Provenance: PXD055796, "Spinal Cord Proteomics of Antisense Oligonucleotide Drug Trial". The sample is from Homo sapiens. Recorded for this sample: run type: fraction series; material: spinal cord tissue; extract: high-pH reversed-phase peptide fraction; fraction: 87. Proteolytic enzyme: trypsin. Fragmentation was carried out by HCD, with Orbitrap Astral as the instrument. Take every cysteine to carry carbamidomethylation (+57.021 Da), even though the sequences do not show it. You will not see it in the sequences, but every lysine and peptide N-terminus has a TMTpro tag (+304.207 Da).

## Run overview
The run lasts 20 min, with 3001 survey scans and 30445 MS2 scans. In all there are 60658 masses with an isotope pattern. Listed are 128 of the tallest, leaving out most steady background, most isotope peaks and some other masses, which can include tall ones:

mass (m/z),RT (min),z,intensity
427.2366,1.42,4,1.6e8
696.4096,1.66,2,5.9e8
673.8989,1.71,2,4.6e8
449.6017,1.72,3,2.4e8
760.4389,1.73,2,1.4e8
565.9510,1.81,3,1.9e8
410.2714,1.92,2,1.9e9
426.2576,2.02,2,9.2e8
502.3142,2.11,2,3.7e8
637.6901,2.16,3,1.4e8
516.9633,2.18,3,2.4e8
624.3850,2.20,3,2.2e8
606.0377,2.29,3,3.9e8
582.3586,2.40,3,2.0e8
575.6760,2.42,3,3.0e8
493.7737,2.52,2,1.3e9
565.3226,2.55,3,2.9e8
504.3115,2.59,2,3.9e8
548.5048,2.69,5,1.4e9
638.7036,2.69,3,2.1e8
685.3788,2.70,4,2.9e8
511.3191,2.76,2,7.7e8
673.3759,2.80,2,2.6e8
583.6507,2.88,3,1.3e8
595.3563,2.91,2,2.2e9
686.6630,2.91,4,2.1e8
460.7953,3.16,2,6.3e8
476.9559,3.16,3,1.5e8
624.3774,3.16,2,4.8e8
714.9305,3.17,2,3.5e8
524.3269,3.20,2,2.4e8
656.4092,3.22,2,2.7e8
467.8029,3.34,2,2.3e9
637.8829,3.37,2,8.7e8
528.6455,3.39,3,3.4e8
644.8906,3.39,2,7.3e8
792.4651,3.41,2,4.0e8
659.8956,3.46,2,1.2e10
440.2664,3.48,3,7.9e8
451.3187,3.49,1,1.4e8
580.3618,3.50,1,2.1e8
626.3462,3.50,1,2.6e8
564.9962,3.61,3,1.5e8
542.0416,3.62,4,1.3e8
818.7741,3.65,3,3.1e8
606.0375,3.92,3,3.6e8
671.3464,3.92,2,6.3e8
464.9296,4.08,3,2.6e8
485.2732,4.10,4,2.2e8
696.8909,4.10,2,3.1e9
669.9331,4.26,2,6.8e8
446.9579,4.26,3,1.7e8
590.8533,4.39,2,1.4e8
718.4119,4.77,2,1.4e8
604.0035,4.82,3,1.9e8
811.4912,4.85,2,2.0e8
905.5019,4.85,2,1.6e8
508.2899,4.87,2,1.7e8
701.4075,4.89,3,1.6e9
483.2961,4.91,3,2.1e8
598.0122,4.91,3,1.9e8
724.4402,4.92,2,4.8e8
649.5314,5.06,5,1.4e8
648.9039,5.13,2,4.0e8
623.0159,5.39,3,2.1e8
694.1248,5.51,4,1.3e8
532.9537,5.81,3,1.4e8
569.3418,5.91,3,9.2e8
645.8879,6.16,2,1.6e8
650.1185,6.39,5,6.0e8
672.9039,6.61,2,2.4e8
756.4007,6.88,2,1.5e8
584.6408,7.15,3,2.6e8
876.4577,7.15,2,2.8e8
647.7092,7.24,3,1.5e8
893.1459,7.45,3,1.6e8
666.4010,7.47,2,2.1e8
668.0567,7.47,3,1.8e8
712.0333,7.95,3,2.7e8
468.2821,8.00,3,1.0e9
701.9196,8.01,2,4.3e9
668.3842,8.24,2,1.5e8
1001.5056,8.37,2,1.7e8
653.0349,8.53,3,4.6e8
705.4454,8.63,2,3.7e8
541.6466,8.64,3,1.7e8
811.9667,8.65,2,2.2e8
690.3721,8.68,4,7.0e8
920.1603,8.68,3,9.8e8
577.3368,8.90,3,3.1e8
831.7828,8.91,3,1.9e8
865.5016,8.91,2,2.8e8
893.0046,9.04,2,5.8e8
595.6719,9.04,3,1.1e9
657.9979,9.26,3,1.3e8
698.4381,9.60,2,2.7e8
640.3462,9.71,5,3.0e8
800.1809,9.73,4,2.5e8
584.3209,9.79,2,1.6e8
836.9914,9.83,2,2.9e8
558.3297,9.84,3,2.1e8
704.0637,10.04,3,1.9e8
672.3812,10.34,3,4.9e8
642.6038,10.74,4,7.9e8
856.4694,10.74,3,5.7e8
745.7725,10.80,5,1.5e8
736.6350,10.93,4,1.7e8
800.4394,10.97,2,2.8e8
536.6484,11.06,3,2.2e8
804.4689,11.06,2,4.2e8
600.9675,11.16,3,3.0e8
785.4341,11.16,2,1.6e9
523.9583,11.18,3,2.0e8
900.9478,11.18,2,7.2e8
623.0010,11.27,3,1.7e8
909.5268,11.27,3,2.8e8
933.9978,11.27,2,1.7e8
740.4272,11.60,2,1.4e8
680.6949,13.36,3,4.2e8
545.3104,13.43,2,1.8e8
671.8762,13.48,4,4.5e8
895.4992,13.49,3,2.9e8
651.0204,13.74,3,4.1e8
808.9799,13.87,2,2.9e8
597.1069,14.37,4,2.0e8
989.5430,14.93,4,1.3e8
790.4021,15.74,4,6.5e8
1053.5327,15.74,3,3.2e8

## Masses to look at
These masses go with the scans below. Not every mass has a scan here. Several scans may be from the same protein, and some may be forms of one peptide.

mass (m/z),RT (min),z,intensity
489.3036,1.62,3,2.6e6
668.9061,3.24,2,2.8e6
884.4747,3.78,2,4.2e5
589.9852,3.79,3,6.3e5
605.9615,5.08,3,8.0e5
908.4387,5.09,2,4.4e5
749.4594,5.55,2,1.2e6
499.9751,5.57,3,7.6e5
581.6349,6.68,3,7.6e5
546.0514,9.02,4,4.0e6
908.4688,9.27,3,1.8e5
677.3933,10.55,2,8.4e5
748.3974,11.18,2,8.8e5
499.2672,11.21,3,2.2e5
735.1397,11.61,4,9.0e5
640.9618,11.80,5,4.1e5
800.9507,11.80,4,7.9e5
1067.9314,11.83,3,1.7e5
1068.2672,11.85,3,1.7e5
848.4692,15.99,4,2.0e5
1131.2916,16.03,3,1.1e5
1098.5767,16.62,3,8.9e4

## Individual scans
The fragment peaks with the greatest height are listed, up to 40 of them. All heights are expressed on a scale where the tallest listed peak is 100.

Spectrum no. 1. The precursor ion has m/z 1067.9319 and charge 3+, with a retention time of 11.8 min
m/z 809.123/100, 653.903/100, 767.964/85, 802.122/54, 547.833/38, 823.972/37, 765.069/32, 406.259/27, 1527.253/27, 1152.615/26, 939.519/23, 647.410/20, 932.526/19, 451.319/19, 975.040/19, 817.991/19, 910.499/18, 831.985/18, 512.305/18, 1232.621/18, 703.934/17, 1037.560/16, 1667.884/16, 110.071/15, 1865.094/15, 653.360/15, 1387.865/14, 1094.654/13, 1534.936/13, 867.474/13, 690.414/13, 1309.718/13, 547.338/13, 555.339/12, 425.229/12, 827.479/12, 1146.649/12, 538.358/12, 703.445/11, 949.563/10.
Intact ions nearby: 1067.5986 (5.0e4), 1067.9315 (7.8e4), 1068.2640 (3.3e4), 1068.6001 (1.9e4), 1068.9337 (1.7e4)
Peptide call: KGNDAIVVEQWTVIEGCEIK via the M+1 peak
Estimated probability: 0.99
Not ruled out: none found
Fragment assignments:
b7++ 653.903
b9++ 767.964
b5++ 547.833
y17+++ 765.069
y7 1152.615
y1 451.319
y5 910.499
b10++ 831.985
b4++ 512.305
y19++ 1232.621
b8-H2O 1387.865
b5 1094.654
b9 1534.936
b8++ 703.445

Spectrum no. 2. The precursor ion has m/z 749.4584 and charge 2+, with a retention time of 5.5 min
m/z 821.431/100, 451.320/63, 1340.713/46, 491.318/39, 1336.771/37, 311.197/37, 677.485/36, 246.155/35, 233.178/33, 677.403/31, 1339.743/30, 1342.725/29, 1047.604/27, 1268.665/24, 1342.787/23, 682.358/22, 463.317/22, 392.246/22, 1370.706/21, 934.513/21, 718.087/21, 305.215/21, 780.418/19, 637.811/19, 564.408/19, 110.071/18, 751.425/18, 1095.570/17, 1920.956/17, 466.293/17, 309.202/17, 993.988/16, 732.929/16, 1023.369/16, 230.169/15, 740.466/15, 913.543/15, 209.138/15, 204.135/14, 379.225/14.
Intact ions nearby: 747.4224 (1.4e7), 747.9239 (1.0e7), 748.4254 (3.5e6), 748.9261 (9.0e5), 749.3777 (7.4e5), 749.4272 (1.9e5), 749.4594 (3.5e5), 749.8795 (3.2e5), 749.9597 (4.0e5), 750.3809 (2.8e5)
Peptide call: SVSQDLIK
Estimated probability: 0.99
Not ruled out: none found
Fragment assignments:
b5 821.431
y1 451.320
b2 491.318
y3 677.485
b7 1047.604
a2 463.317
b1 392.246
b6 934.513
whole tag 305.215
y2 564.408
prec-H2O++ 740.466

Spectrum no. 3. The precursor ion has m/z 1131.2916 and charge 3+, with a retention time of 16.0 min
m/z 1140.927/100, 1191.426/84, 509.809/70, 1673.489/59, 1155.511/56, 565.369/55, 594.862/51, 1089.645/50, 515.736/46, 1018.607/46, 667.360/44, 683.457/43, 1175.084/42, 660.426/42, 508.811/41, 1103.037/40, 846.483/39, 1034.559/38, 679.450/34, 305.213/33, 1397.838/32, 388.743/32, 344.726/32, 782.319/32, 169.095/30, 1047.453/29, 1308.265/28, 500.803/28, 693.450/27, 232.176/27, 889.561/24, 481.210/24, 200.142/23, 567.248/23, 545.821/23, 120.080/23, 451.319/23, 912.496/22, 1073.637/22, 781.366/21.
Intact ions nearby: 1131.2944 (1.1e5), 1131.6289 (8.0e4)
Peptide call: LLTGSLEAVQVQVDNLQNLQDDLEK via the M+1 peak
Estimated probability: 0.60
Not ruled out: none found
Fragment assignments:
b8 1089.645
b7 1018.607
whole tag 305.213
b11-H2O 1397.838
y3 693.450
b6 889.561
y1 451.319

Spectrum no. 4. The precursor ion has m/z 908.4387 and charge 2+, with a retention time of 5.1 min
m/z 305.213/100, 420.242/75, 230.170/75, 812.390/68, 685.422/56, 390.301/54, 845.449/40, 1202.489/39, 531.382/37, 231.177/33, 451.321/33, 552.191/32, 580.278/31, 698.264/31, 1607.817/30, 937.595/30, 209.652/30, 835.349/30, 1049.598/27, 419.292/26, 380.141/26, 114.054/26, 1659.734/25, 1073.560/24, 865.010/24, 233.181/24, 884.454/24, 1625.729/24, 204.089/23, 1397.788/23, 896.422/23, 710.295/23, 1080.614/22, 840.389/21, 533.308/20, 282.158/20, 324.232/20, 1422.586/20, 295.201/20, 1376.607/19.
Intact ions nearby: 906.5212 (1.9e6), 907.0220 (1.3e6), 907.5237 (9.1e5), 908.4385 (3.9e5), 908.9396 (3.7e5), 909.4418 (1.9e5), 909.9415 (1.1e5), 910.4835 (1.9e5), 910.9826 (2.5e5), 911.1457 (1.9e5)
Peptide call: DCPYMCAYK
Estimated probability: 0.99
Not ruled out: none found
Fragment assignments:
whole tag 305.213
b1 420.242
a4 812.390
y3 685.422
y4 845.449
b7 1202.489
y1 451.321
int(CPYM) 552.191
b2 580.278
b4 840.389

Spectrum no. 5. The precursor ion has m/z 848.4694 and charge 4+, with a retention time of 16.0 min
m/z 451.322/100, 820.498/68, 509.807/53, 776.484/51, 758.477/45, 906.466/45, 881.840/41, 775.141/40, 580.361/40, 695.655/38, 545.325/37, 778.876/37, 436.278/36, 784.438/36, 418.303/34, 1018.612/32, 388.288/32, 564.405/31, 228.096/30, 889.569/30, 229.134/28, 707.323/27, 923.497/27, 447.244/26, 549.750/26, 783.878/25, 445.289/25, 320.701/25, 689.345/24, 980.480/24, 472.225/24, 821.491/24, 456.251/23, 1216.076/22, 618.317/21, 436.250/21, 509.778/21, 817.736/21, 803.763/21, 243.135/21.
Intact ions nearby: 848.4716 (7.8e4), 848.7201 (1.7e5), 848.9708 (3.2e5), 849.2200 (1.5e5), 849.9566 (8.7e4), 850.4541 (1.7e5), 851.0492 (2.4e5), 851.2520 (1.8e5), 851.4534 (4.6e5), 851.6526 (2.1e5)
Peptide call: LLTGSLEAVQVQVDNLQNLQDDLEK
Estimated probability: 0.90
Not ruled out: none found
Fragment assignments:
y1 451.322
b5 776.484
b5-H2O 758.477
y5-NH3 906.466
y2 580.361
b1 418.303
b7 1018.612
b6 889.569
y5 923.497

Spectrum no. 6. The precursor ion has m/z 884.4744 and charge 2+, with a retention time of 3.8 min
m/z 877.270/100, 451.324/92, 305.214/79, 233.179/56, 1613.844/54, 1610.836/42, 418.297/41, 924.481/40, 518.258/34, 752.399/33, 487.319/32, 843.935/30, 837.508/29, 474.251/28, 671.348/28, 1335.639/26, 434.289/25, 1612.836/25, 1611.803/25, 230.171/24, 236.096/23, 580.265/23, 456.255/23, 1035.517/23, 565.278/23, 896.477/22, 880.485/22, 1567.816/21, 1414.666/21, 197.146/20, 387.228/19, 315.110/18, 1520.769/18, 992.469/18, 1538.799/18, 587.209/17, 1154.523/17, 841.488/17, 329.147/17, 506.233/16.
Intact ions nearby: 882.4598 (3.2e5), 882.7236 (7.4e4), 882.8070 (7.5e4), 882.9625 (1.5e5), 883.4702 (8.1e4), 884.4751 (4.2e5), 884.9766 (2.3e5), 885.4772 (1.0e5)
Peptide call: ICSSATETYK
Estimated probability: 0.90
Not ruled out: none found
Fragment assignments:
y1 451.324
whole tag 305.214
b1 418.297
b6 924.481
b4 752.399
y1-NH3 434.289
b7-H2O 1035.517

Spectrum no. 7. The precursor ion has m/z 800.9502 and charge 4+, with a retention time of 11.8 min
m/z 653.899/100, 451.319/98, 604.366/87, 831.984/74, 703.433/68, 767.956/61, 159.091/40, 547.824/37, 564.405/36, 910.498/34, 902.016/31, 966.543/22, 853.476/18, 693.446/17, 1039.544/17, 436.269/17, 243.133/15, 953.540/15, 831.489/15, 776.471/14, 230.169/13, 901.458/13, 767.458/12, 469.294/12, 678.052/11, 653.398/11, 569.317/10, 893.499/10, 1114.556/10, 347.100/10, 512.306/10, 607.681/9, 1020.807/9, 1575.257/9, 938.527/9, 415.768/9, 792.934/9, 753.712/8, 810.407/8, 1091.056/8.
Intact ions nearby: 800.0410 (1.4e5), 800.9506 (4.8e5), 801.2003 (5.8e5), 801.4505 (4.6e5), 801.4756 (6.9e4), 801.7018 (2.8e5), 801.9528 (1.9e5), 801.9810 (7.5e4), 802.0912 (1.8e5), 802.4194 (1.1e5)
Peptide call: KGNDAIVVEQWTVIEGCEIK
Estimated probability: 0.99
Not ruled out: none found
Fragment assignments:
b7++ 653.899
y1 451.319
b6++ 604.366
b10++ 831.984
b8++ 703.433
b9++ 767.956
W immonium 159.091
b5++ 547.824
y2 564.405
y5 910.498
b12-H2O++ 966.543
y4 853.476
y3 693.446
y6 1039.544
int(IE) 243.133
int(EGC) 347.100
b4++ 512.306

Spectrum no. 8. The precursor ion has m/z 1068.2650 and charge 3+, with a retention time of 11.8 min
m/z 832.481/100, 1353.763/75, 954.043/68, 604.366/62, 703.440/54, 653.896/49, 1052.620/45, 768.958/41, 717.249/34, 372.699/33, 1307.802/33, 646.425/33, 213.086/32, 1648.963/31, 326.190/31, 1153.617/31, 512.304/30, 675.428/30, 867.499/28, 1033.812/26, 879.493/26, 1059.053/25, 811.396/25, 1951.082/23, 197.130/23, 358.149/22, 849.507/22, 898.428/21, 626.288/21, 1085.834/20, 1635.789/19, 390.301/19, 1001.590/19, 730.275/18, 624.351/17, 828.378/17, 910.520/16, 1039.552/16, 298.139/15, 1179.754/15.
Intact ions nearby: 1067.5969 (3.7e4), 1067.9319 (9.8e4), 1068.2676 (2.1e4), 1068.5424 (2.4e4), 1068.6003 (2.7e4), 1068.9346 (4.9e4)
Peptide call: KGNDAIVVEQWTVIEGCEIK via the M+2 peak
Estimated probability: 0.65
Not ruled out: none found
Fragment assignments:
b6++ 604.366
b8++ 703.440
b7++ 653.896
b4++ 512.304
y3-H2O 675.428
y6 1039.552

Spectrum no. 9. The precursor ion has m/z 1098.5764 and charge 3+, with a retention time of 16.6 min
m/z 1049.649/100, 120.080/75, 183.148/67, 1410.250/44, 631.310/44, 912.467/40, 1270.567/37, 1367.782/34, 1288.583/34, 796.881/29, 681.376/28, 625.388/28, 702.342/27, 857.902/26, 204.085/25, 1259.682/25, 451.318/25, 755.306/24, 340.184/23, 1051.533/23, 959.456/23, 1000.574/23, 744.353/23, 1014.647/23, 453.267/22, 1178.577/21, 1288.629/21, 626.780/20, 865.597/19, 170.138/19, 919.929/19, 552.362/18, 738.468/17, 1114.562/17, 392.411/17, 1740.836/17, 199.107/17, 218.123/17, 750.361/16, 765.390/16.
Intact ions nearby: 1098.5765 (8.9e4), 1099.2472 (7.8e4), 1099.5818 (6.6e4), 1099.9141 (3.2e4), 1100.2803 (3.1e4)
Peptide call: ETETFSDSSPIEIIDEFPTLISSK
Estimated probability: 0.90
Not ruled out: none found
Fragment assignments:
y7 1049.649
F immonium 120.080
b5 912.467
b9-H2O 1270.567
b9 1288.583
int(PIEIID) 681.376
y3 625.388
y1 451.318
int(PIE) 340.184
int(PIEI) 453.267
y4 738.468
b13 1740.836
b4 765.390

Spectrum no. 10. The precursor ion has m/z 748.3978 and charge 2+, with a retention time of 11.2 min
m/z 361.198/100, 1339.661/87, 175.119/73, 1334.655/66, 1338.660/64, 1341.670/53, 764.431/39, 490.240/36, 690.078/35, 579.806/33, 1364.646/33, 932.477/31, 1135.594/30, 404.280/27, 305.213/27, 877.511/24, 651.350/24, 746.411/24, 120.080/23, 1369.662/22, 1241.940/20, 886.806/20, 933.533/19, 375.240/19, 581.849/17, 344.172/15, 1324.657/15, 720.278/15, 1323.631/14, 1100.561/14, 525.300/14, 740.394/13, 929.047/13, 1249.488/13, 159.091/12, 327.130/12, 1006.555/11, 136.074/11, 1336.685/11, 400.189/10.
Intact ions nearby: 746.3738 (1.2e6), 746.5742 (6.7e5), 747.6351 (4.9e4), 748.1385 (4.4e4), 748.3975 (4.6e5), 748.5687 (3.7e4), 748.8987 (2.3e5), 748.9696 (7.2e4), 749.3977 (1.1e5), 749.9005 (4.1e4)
Peptide call: VCSLLEEWR
Estimated probability: 0.99
Not ruled out: none found
Fragment assignments:
y2 361.198
y1 175.119
b4 764.431
y3 490.240
y7 932.477
b7 1135.594
b1 404.280
whole tag 305.213
b5 877.511
b3 651.350
b4-H2O 746.411
y2-NH3 344.172
W immonium 159.091
b6 1006.555

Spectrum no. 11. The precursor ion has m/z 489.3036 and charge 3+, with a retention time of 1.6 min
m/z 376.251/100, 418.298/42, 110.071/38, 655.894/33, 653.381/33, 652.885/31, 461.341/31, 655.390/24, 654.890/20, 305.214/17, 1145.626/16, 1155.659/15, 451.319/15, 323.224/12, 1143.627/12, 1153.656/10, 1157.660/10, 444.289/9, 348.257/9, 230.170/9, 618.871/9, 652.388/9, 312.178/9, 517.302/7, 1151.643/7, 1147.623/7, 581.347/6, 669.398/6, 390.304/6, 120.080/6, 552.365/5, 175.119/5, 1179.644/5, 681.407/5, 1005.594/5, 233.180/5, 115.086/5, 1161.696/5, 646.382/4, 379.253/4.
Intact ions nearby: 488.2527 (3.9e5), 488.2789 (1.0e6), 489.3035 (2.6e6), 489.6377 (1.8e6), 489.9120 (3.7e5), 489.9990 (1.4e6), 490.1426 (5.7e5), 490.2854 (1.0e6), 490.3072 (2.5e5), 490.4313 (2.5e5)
Peptide call: RPQVETK
Estimated probability: 0.90
Not ruled out: none found
Fragment assignments:
whole tag 305.214
y1 451.319
b3-NH3 669.398
y2 552.365
y3 681.407
y6 1005.594

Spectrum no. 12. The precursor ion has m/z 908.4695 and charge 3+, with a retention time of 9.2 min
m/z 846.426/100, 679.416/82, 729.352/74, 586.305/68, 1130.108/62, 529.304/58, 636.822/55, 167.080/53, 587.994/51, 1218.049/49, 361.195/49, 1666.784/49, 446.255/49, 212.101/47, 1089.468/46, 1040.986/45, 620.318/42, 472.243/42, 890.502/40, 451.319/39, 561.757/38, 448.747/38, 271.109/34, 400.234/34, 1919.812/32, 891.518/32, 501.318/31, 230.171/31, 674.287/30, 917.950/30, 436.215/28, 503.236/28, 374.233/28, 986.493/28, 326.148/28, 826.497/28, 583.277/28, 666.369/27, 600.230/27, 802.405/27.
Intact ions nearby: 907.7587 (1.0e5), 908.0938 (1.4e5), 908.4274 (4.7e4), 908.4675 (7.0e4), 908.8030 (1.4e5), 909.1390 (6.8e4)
Peptide call: SHSTEPNLSSFLNDPNPMK
Estimated probability: 0.90
Not ruled out: none found
Fragment assignments:
b5 846.426
y3 679.416
b2 529.304
b9-H2O++ 620.318
b6++ 472.243
y5 890.502
y1 451.319
int(HST) 326.148

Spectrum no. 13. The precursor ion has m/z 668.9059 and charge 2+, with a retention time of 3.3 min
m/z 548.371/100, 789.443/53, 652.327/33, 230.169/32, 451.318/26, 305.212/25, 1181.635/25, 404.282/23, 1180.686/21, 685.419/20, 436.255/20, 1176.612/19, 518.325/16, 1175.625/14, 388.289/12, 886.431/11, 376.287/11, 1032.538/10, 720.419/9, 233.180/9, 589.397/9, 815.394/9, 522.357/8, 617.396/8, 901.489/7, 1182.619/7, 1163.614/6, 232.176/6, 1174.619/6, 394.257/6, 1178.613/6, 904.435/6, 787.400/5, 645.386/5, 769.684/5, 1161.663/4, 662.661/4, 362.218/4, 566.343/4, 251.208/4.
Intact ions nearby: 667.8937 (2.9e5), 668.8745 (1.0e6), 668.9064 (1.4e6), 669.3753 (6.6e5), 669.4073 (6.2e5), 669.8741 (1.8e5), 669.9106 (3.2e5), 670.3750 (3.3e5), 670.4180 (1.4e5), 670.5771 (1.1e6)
Peptide call: VNVGDPK
Estimated probability: 0.98
Not ruled out: none found
Fragment assignments:
y2 548.371
b5 789.443
y1 451.318
whole tag 305.212
b1 404.282
b2 518.325
a1 376.287
y4 720.419
a3 589.397
b3 617.396
y3-H2O 645.386

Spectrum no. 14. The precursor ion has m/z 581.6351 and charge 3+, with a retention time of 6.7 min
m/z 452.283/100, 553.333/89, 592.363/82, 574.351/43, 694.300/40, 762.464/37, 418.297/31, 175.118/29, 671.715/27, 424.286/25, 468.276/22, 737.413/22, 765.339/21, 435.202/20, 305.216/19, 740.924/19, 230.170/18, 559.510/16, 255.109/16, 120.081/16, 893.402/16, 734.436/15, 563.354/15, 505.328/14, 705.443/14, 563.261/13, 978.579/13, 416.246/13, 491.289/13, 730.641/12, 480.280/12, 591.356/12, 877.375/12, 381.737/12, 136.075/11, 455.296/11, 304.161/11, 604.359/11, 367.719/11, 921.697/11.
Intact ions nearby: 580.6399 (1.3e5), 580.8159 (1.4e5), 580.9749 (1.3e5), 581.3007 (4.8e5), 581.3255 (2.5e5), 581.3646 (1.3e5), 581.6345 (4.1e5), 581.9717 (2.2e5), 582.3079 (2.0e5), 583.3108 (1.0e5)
Peptide call: ISSLGSQAMQMER via the M+1 peak
Estimated probability: 0.99
Not ruled out: none found
Fragment assignments:
b3 592.363
b3-H2O 574.351
y5 694.300
b5 762.464
b1 418.297
y1 175.118
y6 765.339
y3 435.202
whole tag 305.216
y7 893.402
b2 505.328
b4 705.443
y4 563.261
y2 304.161

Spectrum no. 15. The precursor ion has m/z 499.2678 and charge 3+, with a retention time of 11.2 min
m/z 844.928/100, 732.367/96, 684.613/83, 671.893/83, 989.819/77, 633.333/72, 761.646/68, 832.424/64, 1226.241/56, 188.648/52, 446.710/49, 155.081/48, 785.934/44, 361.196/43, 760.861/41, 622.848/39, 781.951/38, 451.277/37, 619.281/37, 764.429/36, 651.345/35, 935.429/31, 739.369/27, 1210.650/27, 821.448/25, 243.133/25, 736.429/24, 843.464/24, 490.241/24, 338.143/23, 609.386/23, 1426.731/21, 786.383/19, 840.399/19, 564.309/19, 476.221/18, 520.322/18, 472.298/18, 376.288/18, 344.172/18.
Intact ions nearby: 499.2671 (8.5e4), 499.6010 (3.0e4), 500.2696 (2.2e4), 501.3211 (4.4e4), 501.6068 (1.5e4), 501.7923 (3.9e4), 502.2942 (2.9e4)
Same neutral mass as scan 10, at another charge and at about the same time. Shared peaks include that scan's b3, b4, y2 and y3.
Peptide call: VCSLLEEWR
Estimated probability: 0.99
Not ruled out: none found
Fragment assignments:
y5 732.367
b3-H2O 633.333
y2 361.196
y4 619.281
b4 764.429
b3 651.345
a4 736.429
y3 490.241
b2 564.309
a1 376.288
y2-NH3 344.172

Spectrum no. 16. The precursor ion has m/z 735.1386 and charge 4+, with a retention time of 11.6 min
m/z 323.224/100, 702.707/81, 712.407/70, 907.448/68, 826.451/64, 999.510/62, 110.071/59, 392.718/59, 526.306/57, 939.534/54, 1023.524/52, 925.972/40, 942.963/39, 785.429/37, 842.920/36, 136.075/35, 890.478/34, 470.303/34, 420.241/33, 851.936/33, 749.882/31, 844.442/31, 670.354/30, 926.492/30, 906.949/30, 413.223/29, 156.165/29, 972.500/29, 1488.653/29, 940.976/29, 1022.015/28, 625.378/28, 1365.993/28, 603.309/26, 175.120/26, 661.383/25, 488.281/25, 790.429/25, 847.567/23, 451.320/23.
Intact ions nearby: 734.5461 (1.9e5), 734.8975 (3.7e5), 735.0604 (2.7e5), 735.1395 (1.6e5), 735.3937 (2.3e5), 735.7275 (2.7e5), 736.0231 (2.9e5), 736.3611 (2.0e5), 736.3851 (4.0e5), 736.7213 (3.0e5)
Peptide call: DLQELQVHCAEGQALLNSVLHTR via the M+2 peak
Estimated probability: 0.75
Not ruled out: DLQELQVHCAEGQ[Deamidated]ALLNSVLHTR via the M+1 peak (prob. 0.25)
The extra dalton could be deamidation or an isotope peak.
Fragment assignments (first sequence):
y6 712.407
b13++ M+1 907.448
y7 826.451
H immonium 110.071
y4 526.306
y8 939.534
b12++ 842.920
b1 420.241
b10++ 749.882
b13++ 906.949
y3 413.223
y5 625.378
y1 175.120
b3 661.383
b4 790.429

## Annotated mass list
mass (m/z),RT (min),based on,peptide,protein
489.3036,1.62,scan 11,RPQVETK,RFTN2 (or a close relative)
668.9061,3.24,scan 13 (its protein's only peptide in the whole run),VNVGDPK,C2 (rests on one peptide)
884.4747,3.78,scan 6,ICSSATETYK,SYNE1
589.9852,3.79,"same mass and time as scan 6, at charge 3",ICSSATETYK,SYNE1
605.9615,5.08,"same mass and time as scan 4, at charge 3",DCPYMCAYK,PITPNA
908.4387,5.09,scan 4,DCPYMCAYK,PITPNA
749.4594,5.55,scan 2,SVSQDLIK,LIMCH1
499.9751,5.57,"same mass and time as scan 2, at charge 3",SVSQDLIK,LIMCH1
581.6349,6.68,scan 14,ISSLGSQAMQMER via the M+1 peak,BCR
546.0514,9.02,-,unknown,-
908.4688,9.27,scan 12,SHSTEPNLSSFLNDPNPMK,LIMCH1
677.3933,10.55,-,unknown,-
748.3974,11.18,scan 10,VCSLLEEWR,SYNE1
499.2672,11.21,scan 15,VCSLLEEWR,SYNE1
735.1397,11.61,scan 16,DLQELQVHCAEGQALLNSVLHTR via the M+2 peak (uncertain),SYNE1
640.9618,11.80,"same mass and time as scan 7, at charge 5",KGNDAIVVEQWTVIEGCEIK,RFTN2
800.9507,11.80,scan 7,KGNDAIVVEQWTVIEGCEIK,RFTN2
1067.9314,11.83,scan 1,KGNDAIVVEQWTVIEGCEIK via the M+1 peak,RFTN2
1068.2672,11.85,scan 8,KGNDAIVVEQWTVIEGCEIK via the M+2 peak (uncertain),"RFTN2, if the peptide is right"
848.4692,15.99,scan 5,LLTGSLEAVQVQVDNLQNLQDDLEK,SYNE1
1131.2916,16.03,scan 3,LLTGSLEAVQVQVDNLQNLQDDLEK via the M+1 peak (uncertain),"SYNE1, if the peptide is right"
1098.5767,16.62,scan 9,ETETFSDSSPIEIIDEFPTLISSK,RTN4

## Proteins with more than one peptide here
- Scans 1, 7 and 11: 2 peptides of Raftlin-2 (RFTN2, Q52LD8). These scans cover residues 25-31 and 336-355 of its 501 residues. 1 of the peptides could also come from a close relative. Scan 8 may belong here too.
- Scans 2 and 12: 2 peptides of LIM and calponin homology domains-containing protein 1 (LIMCH1, Q9UPQ0). These scans cover residues 377-384 and 469-487 of its 1083 residues.
- Scans 5, 6, 10, 15 and 16: 4 peptides of Nesprin-1 (SYNE1, Q8NF91). These scans cover residues 1581-1590, 3534-3556, 7158-7182 and 8534-8542 of its 8797 residues. Scan 3 may belong here too.